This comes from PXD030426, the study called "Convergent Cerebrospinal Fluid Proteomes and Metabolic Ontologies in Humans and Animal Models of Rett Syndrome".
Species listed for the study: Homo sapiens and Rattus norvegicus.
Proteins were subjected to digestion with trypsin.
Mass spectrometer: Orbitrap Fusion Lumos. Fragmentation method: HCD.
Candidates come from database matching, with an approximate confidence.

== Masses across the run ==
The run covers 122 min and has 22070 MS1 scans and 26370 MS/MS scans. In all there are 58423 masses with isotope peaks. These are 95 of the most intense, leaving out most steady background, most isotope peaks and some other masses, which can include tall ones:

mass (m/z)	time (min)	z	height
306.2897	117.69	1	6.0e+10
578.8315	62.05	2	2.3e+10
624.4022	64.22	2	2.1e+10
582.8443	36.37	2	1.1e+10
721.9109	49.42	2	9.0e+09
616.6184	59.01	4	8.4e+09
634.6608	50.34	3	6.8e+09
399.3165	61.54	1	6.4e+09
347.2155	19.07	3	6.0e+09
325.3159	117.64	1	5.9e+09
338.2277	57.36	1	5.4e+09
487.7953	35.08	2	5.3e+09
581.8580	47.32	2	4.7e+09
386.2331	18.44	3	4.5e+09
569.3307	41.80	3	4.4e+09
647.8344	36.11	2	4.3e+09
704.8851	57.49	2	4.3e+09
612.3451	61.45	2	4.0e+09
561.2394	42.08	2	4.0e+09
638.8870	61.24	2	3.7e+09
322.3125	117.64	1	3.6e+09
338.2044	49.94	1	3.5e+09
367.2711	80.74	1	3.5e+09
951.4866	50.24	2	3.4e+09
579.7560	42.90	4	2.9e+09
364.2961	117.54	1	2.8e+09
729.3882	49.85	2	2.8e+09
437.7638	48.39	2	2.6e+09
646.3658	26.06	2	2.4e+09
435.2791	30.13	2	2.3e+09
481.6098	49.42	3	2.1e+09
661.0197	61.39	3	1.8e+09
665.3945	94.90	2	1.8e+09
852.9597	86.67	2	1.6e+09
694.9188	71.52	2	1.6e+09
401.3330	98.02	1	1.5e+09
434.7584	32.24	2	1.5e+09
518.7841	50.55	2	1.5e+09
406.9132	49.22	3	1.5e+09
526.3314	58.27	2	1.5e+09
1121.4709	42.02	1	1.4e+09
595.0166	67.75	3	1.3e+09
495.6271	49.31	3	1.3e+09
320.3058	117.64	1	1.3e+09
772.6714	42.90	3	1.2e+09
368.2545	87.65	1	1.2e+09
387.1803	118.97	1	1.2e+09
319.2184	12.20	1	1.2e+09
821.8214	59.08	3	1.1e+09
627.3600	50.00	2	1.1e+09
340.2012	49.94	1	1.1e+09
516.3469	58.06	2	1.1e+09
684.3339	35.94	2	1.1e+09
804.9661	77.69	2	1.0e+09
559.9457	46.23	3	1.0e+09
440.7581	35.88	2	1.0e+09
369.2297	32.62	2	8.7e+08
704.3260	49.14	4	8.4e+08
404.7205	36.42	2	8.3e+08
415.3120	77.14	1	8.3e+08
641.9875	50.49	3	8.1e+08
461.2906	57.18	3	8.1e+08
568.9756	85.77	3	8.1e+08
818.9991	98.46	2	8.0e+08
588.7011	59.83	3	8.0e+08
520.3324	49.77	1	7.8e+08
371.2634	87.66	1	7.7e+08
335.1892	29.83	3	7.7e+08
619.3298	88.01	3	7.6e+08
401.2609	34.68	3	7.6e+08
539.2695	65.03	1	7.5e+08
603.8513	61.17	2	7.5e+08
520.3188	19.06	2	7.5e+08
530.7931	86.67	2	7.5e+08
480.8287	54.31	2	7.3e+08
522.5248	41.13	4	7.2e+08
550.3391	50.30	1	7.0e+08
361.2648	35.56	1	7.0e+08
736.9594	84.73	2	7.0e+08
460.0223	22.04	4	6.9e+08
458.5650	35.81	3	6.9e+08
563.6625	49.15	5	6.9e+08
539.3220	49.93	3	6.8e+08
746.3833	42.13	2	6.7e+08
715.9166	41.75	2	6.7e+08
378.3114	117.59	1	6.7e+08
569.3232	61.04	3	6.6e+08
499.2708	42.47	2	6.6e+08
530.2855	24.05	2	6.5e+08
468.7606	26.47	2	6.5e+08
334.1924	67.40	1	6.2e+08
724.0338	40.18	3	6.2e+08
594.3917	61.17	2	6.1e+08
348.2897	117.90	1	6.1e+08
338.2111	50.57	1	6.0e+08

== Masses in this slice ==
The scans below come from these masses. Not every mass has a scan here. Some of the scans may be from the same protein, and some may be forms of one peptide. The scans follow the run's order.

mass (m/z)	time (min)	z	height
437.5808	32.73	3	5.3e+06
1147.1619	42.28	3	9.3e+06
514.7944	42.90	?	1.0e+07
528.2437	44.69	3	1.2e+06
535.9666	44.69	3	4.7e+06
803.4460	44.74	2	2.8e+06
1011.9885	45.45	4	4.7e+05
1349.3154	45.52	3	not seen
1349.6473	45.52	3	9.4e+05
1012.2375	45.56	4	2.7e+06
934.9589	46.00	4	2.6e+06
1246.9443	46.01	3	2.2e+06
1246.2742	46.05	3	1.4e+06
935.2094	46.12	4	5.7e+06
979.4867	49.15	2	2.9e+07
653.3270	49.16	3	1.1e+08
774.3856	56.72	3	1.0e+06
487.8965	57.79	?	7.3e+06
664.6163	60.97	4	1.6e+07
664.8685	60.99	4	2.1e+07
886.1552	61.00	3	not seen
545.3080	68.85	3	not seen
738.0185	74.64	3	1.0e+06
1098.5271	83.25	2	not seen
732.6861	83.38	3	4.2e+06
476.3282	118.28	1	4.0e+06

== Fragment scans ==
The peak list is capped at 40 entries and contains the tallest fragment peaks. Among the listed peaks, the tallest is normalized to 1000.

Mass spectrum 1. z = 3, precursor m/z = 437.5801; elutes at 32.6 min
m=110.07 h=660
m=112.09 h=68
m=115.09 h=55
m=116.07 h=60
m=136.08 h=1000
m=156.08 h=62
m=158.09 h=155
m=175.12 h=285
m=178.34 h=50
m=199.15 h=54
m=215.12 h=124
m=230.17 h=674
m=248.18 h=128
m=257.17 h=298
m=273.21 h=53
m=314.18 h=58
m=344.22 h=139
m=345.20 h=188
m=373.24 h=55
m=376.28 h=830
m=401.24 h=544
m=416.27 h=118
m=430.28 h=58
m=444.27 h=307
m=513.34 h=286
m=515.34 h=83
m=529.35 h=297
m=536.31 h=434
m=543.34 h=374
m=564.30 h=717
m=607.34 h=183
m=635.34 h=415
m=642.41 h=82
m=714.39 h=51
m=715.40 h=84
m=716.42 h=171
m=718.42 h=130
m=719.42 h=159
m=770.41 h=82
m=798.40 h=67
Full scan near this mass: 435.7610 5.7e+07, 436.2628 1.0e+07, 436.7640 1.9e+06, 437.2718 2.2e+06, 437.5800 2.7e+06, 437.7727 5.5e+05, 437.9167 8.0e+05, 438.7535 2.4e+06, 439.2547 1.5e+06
Fragment matches: 110.07 is immonium H, 136.08 is immonium Y, 230.17 is tag ion, 257.17 is y2^2, 344.22 is b1, 373.24 is a2, 376.28 is y1, 401.24 is b2, 513.34 is y2, 536.31 is a3, 564.30 is b3, 607.34 is a4, 635.34 is b4, 770.41 is a5, 798.40 is b5
Putative IDs:
#1 (tmt)-NGYAYHK(tmt) [confident]
Source protein: Contactin-1 (CNTN1, Q12860, Homo sapiens)

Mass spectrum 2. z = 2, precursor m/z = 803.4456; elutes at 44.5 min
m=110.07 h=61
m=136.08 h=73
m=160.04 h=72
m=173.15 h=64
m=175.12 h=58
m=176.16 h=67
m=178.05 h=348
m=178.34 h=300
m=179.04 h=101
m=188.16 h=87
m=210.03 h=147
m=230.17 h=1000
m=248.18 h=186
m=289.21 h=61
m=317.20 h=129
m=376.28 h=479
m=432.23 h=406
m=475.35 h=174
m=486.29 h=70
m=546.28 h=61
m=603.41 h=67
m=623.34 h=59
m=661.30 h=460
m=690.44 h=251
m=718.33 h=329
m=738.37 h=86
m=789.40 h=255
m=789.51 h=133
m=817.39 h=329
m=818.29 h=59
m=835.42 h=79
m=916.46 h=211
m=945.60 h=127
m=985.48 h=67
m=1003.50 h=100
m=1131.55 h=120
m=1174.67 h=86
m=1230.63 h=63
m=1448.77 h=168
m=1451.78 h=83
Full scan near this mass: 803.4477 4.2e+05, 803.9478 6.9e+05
Fragment matches: 230.17 is tag ion, 289.21 is a1, 317.20 is b1, 376.28 is y1, 432.23 is b2, 475.35 is y2, 546.28 is b4, 603.41 is y3, 661.30 is b5, 690.44 is y4, 718.33 is b6, 789.40 is a7, 789.51 is y5, 817.39 is b7, 916.46 is b8, 945.60 is y7, 985.48 is b9-H2O, 1003.50 is b9, 1131.55 is b10, 1174.67 is y10, 1230.63 is b11
Putative IDs:
#1 (tmt)-SDGGDGVVSQVK(tmt) [confident]
Source protein: Contactin-1 (CNTN1, Q12860, Homo sapiens)

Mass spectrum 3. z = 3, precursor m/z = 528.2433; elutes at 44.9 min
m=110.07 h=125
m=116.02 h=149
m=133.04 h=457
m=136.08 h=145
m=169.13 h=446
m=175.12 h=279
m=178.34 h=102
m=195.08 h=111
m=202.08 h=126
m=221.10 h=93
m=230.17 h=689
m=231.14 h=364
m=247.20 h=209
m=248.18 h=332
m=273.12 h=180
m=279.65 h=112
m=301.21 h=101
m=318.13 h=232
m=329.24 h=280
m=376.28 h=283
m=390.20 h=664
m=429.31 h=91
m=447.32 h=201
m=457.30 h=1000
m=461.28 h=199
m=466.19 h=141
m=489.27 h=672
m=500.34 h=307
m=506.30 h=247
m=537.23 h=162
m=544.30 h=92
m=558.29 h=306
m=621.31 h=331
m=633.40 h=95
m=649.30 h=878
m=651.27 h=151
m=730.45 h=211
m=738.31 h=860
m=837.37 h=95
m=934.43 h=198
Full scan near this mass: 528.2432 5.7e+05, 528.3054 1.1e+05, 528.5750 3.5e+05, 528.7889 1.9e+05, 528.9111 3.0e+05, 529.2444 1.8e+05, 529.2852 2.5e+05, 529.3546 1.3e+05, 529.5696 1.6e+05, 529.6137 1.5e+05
Fragment matches: 133.04 is immonium C(cam), 175.12 is y1, 202.08 is SN internal, 230.17 is tag ion, 273.12 is SNA internal, 318.13 is y2-NH3, 390.20 is b1, 461.28 is a2, 466.19 is y3, 489.27 is b2, 537.23 is y4, 621.31 is a3, 649.30 is b3, 651.27 is y5, 738.31 is y6, 837.37 is y7, 934.43 is y8
Putative IDs:
#1 (tmt)-C(cam)VC(cam)PVSNAMC(cam)R [confident]
Source protein: EGF-containing fibulin-like extracellular matrix protein 1 (EFEMP1, Q12805, Homo sapiens)

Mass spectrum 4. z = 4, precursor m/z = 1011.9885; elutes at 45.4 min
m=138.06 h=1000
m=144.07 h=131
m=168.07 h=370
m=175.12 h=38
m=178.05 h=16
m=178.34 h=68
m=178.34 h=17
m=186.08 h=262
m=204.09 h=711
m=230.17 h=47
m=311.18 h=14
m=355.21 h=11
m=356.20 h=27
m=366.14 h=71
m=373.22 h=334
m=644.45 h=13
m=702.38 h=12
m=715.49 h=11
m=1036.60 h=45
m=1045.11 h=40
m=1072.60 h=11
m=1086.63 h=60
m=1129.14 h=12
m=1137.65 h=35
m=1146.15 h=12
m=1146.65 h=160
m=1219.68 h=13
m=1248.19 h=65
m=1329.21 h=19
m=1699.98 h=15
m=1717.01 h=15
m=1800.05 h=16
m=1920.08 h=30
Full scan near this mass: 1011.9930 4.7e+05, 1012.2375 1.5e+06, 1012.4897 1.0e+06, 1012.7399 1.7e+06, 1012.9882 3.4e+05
Fragment matches: 138.06 is oxonium HexNAc fragment, 144.07 is oxonium HexNAc fragment, 168.07 is oxonium HexNAc-2H2O, 175.12 is y1, 186.08 is oxonium HexNAc-H2O, 204.09 is oxonium HexNAc, 230.17 is tag ion, 355.21 is y3-H2O, 356.20 is y3-NH3, 366.14 is oxonium HexHexNAc, 373.22 is y3, 644.45 is b2, 702.38 is y6, 715.49 is b3, 1045.11 is Y0^2, 1072.60 is y10, 1146.65 is Y1^2, 1219.68 is Y1+Fuc^2, 1248.19 is Y2^2, 1329.21 is Y3^2, 1699.98 is b13-NH3, 1717.01 is b13
Putative IDs:
#1 (tmt)-GK(tmt)ANSTGTLVITDPTR, glycosylated (about 1956 Da of glycan, composition uncertain) [fairly confident]
Source protein: Contactin-1 (CNTN1, Q12860, Homo sapiens)

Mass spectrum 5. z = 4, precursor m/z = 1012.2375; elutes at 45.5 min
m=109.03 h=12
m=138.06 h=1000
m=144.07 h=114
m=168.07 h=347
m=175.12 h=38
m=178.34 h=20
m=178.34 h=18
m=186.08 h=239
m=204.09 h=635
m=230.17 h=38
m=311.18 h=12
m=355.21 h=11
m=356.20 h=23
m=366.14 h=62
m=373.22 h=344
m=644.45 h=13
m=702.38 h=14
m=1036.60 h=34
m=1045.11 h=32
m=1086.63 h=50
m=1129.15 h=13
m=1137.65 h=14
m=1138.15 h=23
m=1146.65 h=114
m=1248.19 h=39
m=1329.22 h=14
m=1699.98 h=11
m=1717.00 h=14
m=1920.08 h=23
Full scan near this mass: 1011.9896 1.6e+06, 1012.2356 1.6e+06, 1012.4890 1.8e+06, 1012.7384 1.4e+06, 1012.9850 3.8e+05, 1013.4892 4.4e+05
Fragment matches: 138.06 is oxonium HexNAc fragment, 144.07 is oxonium HexNAc fragment, 168.07 is oxonium HexNAc-2H2O, 175.12 is y1, 186.08 is oxonium HexNAc-H2O, 204.09 is oxonium HexNAc, 230.17 is tag ion, 355.21 is y3-H2O, 356.20 is y3-NH3, 366.14 is oxonium HexHexNAc, 373.22 is y3, 644.45 is b2, 702.38 is y6, 1045.11 is Y0^2, 1146.65 is Y1^2, 1248.19 is Y2^2, 1329.22 is Y3^2, 1699.98 is b13-NH3, 1717.00 is b13
Putative IDs:
#1 (tmt)-GK(tmt)ANSTGTLVITDPTR plus an N-glycan near 1956 Da; its composition is open, taking the precursor as the M+1 isotope peak [fairly confident]
Source protein: Contactin-1 (CNTN1, Q12860, Homo sapiens)

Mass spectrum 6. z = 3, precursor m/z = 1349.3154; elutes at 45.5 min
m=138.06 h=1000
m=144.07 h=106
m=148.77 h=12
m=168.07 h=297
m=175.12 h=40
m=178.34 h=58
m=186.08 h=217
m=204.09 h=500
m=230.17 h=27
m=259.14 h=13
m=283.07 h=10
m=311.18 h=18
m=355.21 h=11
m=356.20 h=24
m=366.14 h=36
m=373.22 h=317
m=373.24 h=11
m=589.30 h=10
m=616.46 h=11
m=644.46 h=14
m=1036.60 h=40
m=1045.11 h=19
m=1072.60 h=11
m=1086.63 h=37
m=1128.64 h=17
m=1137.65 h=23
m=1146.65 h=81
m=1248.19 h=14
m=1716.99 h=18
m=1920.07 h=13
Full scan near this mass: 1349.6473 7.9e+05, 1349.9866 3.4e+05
Fragment matches: 138.06 is oxonium HexNAc fragment, 144.07 is oxonium HexNAc fragment, 168.07 is oxonium HexNAc-2H2O, 175.12 is y1, 186.08 is oxonium HexNAc-H2O, 204.09 is oxonium HexNAc, 230.17 is tag ion, 259.14 is y2-NH3, 355.21 is y3-H2O, 356.20 is y3-NH3, 366.14 is oxonium HexHexNAc, 373.22 is y3, 589.30 is y5, 616.46 is a2, 644.46 is b2, 1045.11 is Y0^2, 1072.60 is y10, 1146.65 is Y1^2, 1248.19 is Y2^2, 1716.99 is b13
Putative IDs:
#1 (tmt)-GK(tmt)ANSTGTLVITDPTR, glycosylated (about 1956 Da of glycan, composition uncertain), taking the precursor as the M+1 isotope peak [fairly confident]
Source protein: Contactin-1 (CNTN1, Q12860, Homo sapiens)

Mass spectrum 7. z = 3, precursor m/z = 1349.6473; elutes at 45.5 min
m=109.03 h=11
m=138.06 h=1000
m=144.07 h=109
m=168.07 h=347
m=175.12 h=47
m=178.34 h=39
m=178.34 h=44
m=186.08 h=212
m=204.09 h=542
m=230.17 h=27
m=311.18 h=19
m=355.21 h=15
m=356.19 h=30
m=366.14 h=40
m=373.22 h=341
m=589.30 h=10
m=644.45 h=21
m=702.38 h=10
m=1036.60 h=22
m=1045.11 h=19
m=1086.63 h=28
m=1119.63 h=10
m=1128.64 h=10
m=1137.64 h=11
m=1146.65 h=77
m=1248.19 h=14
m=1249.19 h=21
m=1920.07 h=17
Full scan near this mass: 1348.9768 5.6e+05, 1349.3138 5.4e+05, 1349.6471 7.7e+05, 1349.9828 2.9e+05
Fragment matches: 138.06 is oxonium HexNAc fragment, 144.07 is oxonium HexNAc fragment, 168.07 is oxonium HexNAc-2H2O, 175.12 is y1, 186.08 is oxonium HexNAc-H2O, 204.09 is oxonium HexNAc, 230.17 is tag ion, 355.21 is y3-H2O, 356.19 is y3-NH3, 366.14 is oxonium HexHexNAc, 373.22 is y3, 589.30 is y5, 644.45 is b2, 702.38 is y6, 1045.11 is Y0^2, 1146.65 is Y1^2, 1248.19 is Y2^2
Putative IDs:
#1 (tmt)-GK(tmt)ANSTGTLVITDPTR carrying about 1956 Da of N-glycan of unsettled composition, taking the precursor as the M+2 isotope peak [fairly confident]
Source protein: Contactin-1 (CNTN1, Q12860, Homo sapiens)

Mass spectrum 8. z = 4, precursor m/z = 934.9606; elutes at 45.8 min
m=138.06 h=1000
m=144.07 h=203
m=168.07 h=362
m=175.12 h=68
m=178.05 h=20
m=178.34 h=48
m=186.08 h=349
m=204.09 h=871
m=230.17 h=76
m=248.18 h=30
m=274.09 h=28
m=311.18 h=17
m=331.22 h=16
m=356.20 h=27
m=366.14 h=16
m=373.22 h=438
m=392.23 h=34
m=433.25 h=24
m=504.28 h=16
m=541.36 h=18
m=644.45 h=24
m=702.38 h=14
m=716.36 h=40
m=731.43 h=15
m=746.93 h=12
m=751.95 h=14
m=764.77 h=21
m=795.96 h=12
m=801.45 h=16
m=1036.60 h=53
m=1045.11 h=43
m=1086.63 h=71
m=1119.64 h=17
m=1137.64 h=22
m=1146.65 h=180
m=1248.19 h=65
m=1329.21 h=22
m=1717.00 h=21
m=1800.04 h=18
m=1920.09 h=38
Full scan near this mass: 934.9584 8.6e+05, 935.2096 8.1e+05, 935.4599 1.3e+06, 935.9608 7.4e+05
Fragment matches: 138.06 is oxonium HexNAc fragment, 144.07 is oxonium HexNAc fragment, 168.07 is oxonium HexNAc-2H2O, 175.12 is y1, 186.08 is oxonium HexNAc-H2O, 204.09 is oxonium HexNAc, 230.17 is tag ion, 356.20 is y3-NH3, 366.14 is oxonium HexHexNAc, 373.22 is y3, 392.23 is y7-H2O^2, 644.45 is b2, 702.38 is y6, 764.77 is Y1^3, 801.45 is y7, 1045.11 is Y0^2, 1146.65 is Y1^2, 1248.19 is Y2^2, 1329.21 is Y3^2, 1717.00 is b13
Putative IDs:
#1 (tmt)-GK(tmt)ANSTGTLVITDPTR plus an N-glycan near 1648 Da; its composition is open [fairly confident]
Source protein: Contactin-1 (CNTN1, Q12860, Homo sapiens)

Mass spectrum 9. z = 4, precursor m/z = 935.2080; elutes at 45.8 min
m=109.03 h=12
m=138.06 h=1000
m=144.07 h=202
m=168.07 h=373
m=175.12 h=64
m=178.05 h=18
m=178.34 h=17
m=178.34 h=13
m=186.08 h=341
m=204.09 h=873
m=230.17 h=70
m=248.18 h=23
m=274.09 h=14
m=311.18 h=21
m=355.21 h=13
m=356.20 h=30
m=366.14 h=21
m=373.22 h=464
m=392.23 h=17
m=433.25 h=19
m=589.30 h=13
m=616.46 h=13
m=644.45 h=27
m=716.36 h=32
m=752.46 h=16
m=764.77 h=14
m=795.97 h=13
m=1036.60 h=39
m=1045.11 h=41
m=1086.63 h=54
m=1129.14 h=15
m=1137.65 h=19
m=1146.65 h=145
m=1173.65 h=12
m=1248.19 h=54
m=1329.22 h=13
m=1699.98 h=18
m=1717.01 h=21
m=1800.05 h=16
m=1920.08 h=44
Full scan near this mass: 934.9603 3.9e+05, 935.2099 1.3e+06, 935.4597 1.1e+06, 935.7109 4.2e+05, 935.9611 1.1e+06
Fragment matches: 138.06 is oxonium HexNAc fragment, 144.07 is oxonium HexNAc fragment, 168.07 is oxonium HexNAc-2H2O, 175.12 is y1, 186.08 is oxonium HexNAc-H2O, 204.09 is oxonium HexNAc, 230.17 is tag ion, 355.21 is y3-H2O, 356.20 is y3-NH3, 366.14 is oxonium HexHexNAc, 373.22 is y3, 392.23 is y7-H2O^2, 589.30 is y5, 616.46 is a2, 644.45 is b2, 764.77 is Y1^3, 1045.11 is Y0^2, 1146.65 is Y1^2, 1173.65 is y11, 1248.19 is Y2^2, 1329.22 is Y3^2, 1699.98 is b13-NH3, 1717.01 is b13
Putative IDs:
#1 (tmt)-GK(tmt)ANSTGTLVITDPTR carrying about 1648 Da of N-glycan of unsettled composition, taking the precursor as the M+1 isotope peak [fairly confident]
Source protein: Contactin-1 (CNTN1, Q12860, Homo sapiens)

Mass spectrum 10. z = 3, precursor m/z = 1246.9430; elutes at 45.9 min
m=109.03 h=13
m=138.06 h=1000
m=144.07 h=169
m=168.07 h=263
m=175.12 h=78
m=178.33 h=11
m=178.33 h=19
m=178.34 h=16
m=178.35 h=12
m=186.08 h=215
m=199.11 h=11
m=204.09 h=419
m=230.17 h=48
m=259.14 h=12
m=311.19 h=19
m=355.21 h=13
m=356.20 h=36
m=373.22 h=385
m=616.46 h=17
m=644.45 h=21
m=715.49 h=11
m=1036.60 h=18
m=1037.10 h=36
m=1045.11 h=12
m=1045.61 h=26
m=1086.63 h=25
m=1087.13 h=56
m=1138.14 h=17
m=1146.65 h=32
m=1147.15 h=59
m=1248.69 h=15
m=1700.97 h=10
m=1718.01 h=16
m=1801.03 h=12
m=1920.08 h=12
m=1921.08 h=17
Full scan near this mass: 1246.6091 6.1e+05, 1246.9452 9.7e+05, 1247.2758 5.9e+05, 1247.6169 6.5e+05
Fragment matches: 138.06 is oxonium HexNAc fragment, 144.07 is oxonium HexNAc fragment, 168.07 is oxonium HexNAc-2H2O, 175.12 is y1, 186.08 is oxonium HexNAc-H2O, 199.11 is PT internal, 204.09 is oxonium HexNAc, 230.17 is tag ion, 259.14 is y2-NH3, 355.21 is y3-H2O, 356.20 is y3-NH3, 373.22 is y3, 616.46 is a2, 644.45 is b2, 715.49 is b3, 1045.11 is Y0^2, 1045.61 is Y0^2 iso1, 1146.65 is Y1^2, 1147.15 is Y1^2 iso1
Putative IDs:
#1 (tmt)-GK(tmt)ANSTGTLVITDPTR with an N-glycan of about 1648 Da, composition not settled, taking the precursor as the M+2 isotope peak [fairly confident]
Source protein: Contactin-1 (CNTN1, Q12860, Homo sapiens)

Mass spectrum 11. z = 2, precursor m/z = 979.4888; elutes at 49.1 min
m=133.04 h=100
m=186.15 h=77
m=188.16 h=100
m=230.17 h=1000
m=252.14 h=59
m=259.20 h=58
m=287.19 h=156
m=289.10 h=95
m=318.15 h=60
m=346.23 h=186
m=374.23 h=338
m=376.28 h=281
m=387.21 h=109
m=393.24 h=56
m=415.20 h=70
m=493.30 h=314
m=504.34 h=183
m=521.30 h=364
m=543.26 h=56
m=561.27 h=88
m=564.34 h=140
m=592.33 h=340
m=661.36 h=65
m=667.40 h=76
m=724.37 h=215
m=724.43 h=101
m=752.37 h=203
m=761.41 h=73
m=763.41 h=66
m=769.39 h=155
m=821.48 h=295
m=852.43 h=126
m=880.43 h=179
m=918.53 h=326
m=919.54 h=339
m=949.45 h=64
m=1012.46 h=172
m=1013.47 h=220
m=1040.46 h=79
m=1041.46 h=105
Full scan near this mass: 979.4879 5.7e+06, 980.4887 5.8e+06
Fragment matches: 133.04 is immonium C(cam), 230.17 is tag ion, 252.14 is PPG internal, 259.20 is a1, 287.19 is b1, 289.10 is C(cam)Q internal, 318.15 is PGY internal, 346.23 is a2, 374.23 is b2, 376.28 is y1, 415.20 is PPGY internal, 493.30 is a3, 504.34 is y2, 521.30 is b3, 543.26 is PPGYQ internal, 564.34 is a4, 592.33 is b4, 667.40 is y3, 724.37 is a5, 724.43 is y4, 752.37 is b5, 821.48 is y5, 852.43 is a6, 880.43 is b6, 918.53 is y6, 919.54 is y6 iso1, 1012.46 is a7, 1040.46 is b7
Putative IDs:
#1 (tmt)-GSFAC(cam)QC(cam)PPGYQK(tmt) [confident]
Source protein: EGF-containing fibulin-like extracellular matrix protein 1 (EFEMP1, Q12805, Homo sapiens)

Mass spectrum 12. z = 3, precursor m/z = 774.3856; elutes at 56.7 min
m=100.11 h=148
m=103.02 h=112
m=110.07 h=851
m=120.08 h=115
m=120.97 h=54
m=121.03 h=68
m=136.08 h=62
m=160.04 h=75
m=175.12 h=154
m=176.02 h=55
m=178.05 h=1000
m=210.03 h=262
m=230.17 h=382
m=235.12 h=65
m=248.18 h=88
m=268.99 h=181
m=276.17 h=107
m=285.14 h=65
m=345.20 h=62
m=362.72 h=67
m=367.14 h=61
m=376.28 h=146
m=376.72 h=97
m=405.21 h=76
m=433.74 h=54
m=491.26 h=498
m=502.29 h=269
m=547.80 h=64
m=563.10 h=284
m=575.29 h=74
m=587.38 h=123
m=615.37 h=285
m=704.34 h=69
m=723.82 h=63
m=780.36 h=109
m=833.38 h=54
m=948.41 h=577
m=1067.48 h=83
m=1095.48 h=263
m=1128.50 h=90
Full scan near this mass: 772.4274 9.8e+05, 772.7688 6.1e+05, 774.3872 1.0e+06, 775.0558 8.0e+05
Fragment matches: 110.07 is immonium H, 136.08 is immonium Y, 175.12 is y1, 230.17 is tag ion, 276.17 is y2, 367.14 is HGGD internal, 376.72 is b5^2, 405.21 is y3, 433.74 is b7^2, 491.26 is b8^2, 502.29 is b3, 547.80 is b9^2, 587.38 is a4, 615.37 is b4, 780.36 is y6, 1128.50 is y9
Putative IDs:
#1 (tmt)-SANLHGGDLVANYPYDETR [confident]
Source protein: Carboxypeptidase E (CPE, P16870, Homo sapiens)

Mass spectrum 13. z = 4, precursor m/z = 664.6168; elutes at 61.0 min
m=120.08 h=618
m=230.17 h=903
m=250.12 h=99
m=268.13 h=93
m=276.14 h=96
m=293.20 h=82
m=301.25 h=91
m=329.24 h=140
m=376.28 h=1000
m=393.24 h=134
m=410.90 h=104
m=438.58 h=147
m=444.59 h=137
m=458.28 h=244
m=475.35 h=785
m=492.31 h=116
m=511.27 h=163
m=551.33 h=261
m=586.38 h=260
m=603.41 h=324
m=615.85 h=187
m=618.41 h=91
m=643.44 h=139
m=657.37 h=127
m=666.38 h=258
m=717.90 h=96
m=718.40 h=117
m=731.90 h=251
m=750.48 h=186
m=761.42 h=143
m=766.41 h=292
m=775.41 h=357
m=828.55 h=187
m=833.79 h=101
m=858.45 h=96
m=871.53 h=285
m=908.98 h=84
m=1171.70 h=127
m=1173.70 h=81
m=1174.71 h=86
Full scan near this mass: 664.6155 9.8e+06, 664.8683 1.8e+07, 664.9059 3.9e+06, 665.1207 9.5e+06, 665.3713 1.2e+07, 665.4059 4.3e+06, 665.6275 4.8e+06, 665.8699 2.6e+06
Fragment matches: 120.08 is immonium F, 230.17 is tag ion, 276.14 is FQ internal, 376.28 is y1, 393.24 is b1, 410.90 is b6^3, 444.59 is b7^3, 475.35 is y2, 492.31 is b2, 551.33 is b5^2, 586.38 is y3-NH3, 603.41 is y3, 615.85 is b6^2, 657.37 is b7-H2O^2, 666.38 is b7^2, 731.90 is b8^2, 750.48 is y4, 766.41 is b9-H2O^2, 775.41 is b9^2, 858.45 is b11-H2O^2, 908.98 is b12-H2O^2
Putative IDs:
#1 (tmt)-YVHK(tmt)DETMSPSTAFQVK(tmt) [confident]
Source protein: Contactin-1 (CNTN1, Q12860, Homo sapiens)

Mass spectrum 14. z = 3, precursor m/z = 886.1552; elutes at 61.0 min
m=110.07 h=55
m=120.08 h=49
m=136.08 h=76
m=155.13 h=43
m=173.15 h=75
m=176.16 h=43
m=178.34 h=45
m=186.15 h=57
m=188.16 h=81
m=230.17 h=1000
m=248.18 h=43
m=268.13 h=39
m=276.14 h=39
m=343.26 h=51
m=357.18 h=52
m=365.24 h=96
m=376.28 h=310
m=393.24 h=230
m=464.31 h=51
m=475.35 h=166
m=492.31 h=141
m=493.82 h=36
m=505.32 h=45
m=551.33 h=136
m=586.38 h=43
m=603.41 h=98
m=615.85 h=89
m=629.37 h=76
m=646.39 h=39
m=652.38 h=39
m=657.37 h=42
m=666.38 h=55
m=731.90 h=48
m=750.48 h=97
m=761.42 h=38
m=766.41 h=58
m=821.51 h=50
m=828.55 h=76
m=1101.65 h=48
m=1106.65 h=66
Fragment matches: 110.07 is immonium H, 120.08 is immonium F, 136.08 is immonium Y, 230.17 is tag ion, 276.14 is FQ internal, 357.18 is PSTA internal, 365.24 is a1, 376.28 is y1, 393.24 is b1, 464.31 is a2, 475.35 is y2, 492.31 is b2, 493.82 is b4^2, 551.33 is b5^2, 586.38 is y3-NH3, 603.41 is y3, 615.85 is b6^2, 629.37 is b3, 657.37 is b7-H2O^2, 666.38 is b7^2, 731.90 is b8^2, 750.48 is y4, 766.41 is b9-H2O^2, 821.51 is y5, 1101.65 is b5, 1106.65 is y8
Putative IDs:
#1 (tmt)-YVHK(tmt)DETMSPSTAFQVK(tmt) with an M+1 precursor [confident]
Source protein: Contactin-1 (CNTN1, Q12860, Homo sapiens)

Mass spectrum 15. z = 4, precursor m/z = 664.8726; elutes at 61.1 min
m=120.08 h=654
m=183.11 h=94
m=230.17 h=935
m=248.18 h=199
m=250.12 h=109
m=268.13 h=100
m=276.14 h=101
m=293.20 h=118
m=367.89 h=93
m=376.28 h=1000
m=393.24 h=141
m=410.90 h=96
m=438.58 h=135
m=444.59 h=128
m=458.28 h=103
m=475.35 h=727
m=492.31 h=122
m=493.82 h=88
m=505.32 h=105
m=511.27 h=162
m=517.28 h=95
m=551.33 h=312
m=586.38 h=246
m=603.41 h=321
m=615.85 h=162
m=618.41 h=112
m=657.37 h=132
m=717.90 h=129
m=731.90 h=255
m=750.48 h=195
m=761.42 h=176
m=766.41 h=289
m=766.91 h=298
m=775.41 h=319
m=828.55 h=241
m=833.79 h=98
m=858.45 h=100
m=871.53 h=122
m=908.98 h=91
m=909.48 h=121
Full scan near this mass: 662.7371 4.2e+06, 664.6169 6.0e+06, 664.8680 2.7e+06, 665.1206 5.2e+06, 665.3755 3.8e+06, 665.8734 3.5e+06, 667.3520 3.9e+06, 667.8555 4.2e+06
Fragment matches: 120.08 is immonium F, 230.17 is tag ion, 276.14 is FQ internal, 367.89 is b5^3, 376.28 is y1, 393.24 is b1, 410.90 is b6^3, 444.59 is b7^3, 475.35 is y2, 492.31 is b2, 493.82 is b4^2, 517.28 is b9^3, 551.33 is b5^2, 586.38 is y3-NH3, 603.41 is y3, 615.85 is b6^2, 657.37 is b7-H2O^2, 731.90 is b8^2, 750.48 is y4, 766.41 is b9-H2O^2, 766.91 is b9-H2O^2 iso1, 775.41 is b9^2, 858.45 is b11-H2O^2, 908.98 is b12-H2O^2, 909.48 is b12-H2O^2 iso1
Putative IDs:
#1 (tmt)-YVHK(tmt)DETMSPSTAFQVK(tmt) with an M+1 precursor [fairly confident]
Source protein: Contactin-1 (CNTN1, Q12860, Homo sapiens)

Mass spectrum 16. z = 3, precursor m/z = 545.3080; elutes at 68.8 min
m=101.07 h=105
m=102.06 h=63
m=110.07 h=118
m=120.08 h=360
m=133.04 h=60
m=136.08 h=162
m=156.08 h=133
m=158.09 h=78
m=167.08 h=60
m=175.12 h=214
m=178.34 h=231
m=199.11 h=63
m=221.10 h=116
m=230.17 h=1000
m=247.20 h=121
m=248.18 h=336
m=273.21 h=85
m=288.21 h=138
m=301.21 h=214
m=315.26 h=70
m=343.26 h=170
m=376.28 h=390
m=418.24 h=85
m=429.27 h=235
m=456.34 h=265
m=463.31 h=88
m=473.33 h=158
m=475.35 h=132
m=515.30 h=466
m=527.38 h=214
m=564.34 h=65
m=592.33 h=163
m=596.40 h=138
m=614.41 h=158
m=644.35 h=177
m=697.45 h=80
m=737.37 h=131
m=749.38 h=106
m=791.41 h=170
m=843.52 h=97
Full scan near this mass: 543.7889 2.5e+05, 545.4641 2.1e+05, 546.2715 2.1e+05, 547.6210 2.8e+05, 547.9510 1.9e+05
Fragment matches: 101.07 is immonium Q, 102.06 is immonium E, 120.08 is immonium F, 158.09 is y1-NH3, 175.12 is y1, 230.17 is tag ion, 315.26 is a1, 343.26 is b1, 418.24 is y4, 456.34 is b2, 515.30 is y5, 527.38 is b3, 596.40 is b4-H2O, 614.41 is b4, 644.35 is y6, 697.45 is b5-H2O, 791.41 is y7, 843.52 is b6
Putative IDs:
#1 (tmt)-ILASTQFEPTAAR [confident]
Source protein: Endoplasmic reticulum aminopeptidase 1 (ERAP1, Q9NZ08, Homo sapiens)

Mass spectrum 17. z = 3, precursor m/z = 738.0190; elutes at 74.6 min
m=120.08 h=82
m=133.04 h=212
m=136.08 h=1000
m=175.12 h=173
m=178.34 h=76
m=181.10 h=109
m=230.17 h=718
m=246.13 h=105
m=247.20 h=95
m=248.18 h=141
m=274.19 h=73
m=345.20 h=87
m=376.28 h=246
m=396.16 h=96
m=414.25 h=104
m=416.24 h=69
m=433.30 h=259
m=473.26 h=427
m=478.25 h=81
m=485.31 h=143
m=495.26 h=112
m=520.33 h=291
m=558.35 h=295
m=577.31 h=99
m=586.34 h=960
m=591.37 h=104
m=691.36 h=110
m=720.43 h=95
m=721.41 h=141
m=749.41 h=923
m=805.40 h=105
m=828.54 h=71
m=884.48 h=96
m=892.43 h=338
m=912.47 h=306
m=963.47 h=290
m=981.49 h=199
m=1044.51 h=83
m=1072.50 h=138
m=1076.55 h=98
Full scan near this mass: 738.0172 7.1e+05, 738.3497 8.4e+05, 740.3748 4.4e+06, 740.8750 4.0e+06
Fragment matches: 133.04 is immonium C(cam), 136.08 is immonium Y, 175.12 is y1, 230.17 is tag ion, 274.19 is y2, 345.20 is b1, 414.25 is y4-CH4SO, 416.24 is b2, 473.26 is b3, 478.25 is y4, 558.35 is a4, 577.31 is y5-CH4SO, 586.34 is b4, 691.36 is y6-CH4SO, 721.41 is a5, 749.41 is b5, 805.40 is y7-CH4SO, 884.48 is a6, 892.43 is y8-CH4SO, 912.47 is b6, 963.47 is y9-CH4SO, 1044.51 is a7, 1072.50 is b7, 1076.55 is y10-CH4SO
Putative IDs:
#1 (tmt)-DAGIYYC(cam)LASNNYGM(ox)VR [confident]
Source protein: Contactin-1 (CNTN1, Q12860, Homo sapiens)

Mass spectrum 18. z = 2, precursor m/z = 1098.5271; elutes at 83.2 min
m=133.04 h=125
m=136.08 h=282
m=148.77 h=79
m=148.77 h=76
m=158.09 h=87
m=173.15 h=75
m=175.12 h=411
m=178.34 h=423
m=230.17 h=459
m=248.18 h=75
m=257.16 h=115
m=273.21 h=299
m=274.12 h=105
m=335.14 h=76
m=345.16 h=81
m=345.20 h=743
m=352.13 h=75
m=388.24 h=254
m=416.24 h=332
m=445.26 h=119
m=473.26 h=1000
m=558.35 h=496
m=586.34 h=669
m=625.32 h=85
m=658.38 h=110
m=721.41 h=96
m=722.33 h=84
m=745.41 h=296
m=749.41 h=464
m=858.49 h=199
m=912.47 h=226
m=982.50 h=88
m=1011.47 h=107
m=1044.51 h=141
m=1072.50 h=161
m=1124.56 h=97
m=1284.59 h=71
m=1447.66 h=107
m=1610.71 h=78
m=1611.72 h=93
Relative to scan 17, this peptide measures about 16.00 Da lighter. Recurring here: scan 17's b1, b2, b3, b4, b5, b6, b7 and y1.
Fragment matches: 133.04 is immonium C(cam), 136.08 is immonium Y, 158.09 is y1-NH3, 175.12 is y1, 230.17 is tag ion, 257.16 is y2-NH3, 274.12 is C(cam)L internal, 335.14 is NYG internal, 345.16 is C(cam)LA internal, 345.20 is b1, 352.13 is YGM internal, 388.24 is a2, 416.24 is b2, 445.26 is a3, 473.26 is b3, 558.35 is a4, 586.34 is b4, 625.32 is y5, 721.41 is a5, 722.33 is y6-NH3, 749.41 is b5, 912.47 is b6, 1011.47 is y9, 1044.51 is a7, 1072.50 is b7, 1124.56 is y10, 1284.59 is y11, 1447.66 is y12, 1610.71 is y13, 1611.72 is y13 iso1
Putative IDs:
#1 (tmt)-DAGIYYC(cam)LASNNYGMVR [confident]
Source protein: Contactin-1 (CNTN1, Q12860, Homo sapiens)

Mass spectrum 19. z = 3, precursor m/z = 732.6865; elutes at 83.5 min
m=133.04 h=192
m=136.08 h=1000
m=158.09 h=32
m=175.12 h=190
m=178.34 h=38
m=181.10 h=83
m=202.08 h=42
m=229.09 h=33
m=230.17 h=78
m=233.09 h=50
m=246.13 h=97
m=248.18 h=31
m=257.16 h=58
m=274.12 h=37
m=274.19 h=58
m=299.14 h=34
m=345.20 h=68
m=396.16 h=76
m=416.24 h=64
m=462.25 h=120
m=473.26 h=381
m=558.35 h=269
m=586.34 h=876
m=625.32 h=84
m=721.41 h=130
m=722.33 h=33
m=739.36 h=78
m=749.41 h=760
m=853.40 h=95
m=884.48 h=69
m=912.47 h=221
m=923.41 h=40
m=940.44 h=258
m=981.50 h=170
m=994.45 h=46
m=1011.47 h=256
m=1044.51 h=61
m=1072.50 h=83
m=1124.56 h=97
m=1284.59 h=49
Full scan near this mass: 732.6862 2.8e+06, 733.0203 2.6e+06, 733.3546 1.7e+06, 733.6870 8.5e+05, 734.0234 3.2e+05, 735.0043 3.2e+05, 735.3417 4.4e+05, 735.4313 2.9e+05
The same neutral mass as scan 18, in a different charge state and at about the same time. Shared peaks include scan 18's b5, b6, b7, y1, y5, y9, y10 and y11.
Fragment matches: 133.04 is immonium C(cam), 136.08 is immonium Y, 158.09 is y1-NH3, 175.12 is y1, 202.08 is SN internal, 229.09 is NN internal, 230.17 is tag ion, 246.13 is C(cam)L-CO internal, 257.16 is y2-NH3, 274.12 is C(cam)L internal, 274.19 is y2, 345.20 is b1, 416.24 is b2, 462.25 is y4, 473.26 is b3, 558.35 is a4, 586.34 is b4, 625.32 is y5, 721.41 is a5, 722.33 is y6-NH3, 739.36 is y6, 749.41 is b5, 853.40 is y7, 884.48 is a6, 912.47 is b6, 923.41 is y8-NH3, 940.44 is y8, 994.45 is y9-NH3, 1011.47 is y9, 1044.51 is a7, 1072.50 is b7, 1124.56 is y10, 1284.59 is y11
Putative IDs:
#1 (tmt)-DAGIYYC(cam)LASNNYGMVR [confident]
Source protein: Contactin-1 (CNTN1, Q12860, Homo sapiens)

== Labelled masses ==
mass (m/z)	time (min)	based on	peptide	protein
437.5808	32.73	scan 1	(tmt)-NGYAYHK(tmt)	CNTN1
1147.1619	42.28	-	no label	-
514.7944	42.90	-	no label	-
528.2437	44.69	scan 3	(tmt)-C(cam)VC(cam)PVSNAMC(cam)R	EFEMP1
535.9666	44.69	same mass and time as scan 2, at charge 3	(tmt)-SDGGDGVVSQVK(tmt)	CNTN1
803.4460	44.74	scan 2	(tmt)-SDGGDGVVSQVK(tmt)	CNTN1
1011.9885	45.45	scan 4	(tmt)-GK(tmt)ANSTGTLVITDPTR carrying about 1956 Da of N-glycan of unsettled composition	CNTN1
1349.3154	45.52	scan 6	(tmt)-GK(tmt)ANSTGTLVITDPTR with an N-glycan of about 1956 Da, composition not settled, taking the precursor as the M+1 isotope peak	CNTN1
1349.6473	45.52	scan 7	(tmt)-GK(tmt)ANSTGTLVITDPTR plus an N-glycan near 1956 Da; its composition is open, taking the precursor as the M+2 isotope peak	CNTN1
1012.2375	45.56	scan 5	(tmt)-GK(tmt)ANSTGTLVITDPTR, glycosylated (about 1956 Da of glycan, composition uncertain), taking the precursor as the M+1 isotope peak	CNTN1
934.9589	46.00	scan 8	(tmt)-GK(tmt)ANSTGTLVITDPTR with an N-glycan of about 1648 Da, composition not settled	CNTN1
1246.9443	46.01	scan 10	(tmt)-GK(tmt)ANSTGTLVITDPTR carrying about 1648 Da of N-glycan of unsettled composition, taking the precursor as the M+2 isotope peak	CNTN1
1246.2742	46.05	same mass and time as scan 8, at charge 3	(tmt)-GK(tmt)ANSTGTLVITDPTR, glycosylated (about 1648 Da of glycan, composition uncertain)	CNTN1
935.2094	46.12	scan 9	(tmt)-GK(tmt)ANSTGTLVITDPTR plus an N-glycan near 1648 Da; its composition is open, taking the precursor as the M+1 isotope peak	CNTN1
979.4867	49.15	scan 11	(tmt)-GSFAC(cam)QC(cam)PPGYQK(tmt)	EFEMP1
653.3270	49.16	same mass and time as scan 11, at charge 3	(tmt)-GSFAC(cam)QC(cam)PPGYQK(tmt)	EFEMP1
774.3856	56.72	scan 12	(tmt)-SANLHGGDLVANYPYDETR	CPE
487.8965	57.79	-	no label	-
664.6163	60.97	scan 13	(tmt)-YVHK(tmt)DETMSPSTAFQVK(tmt)	CNTN1
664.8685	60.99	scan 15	(tmt)-YVHK(tmt)DETMSPSTAFQVK(tmt) with an M+1 precursor	CNTN1
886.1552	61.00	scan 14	(tmt)-YVHK(tmt)DETMSPSTAFQVK(tmt) with an M+1 precursor	CNTN1
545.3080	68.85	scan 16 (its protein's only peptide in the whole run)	(tmt)-ILASTQFEPTAAR	ERAP1 (rests on one peptide)
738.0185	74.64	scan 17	(tmt)-DAGIYYC(cam)LASNNYGM(ox)VR	CNTN1
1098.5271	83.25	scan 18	(tmt)-DAGIYYC(cam)LASNNYGMVR	CNTN1
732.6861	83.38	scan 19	(tmt)-DAGIYYC(cam)LASNNYGMVR	CNTN1
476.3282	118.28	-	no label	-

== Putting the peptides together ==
- Scans 1, 2, 4, 5, 6, 7, 8, 9, 10, 13, 14, 15, 17, 18 and 19: 5 peptides of Contactin-1 (CNTN1, Q12860, Homo sapiens). These scans cover residues 108-124, 367-373, 491-506, 767-783 and 980-991 of its 1018 residues.
- Scans 3 and 11: 2 peptides of EGF-containing fibulin-like extracellular matrix protein 1 (EFEMP1, Q12805, Homo sapiens). These scans cover residues 195-207 and 377-387 of its 493 residues.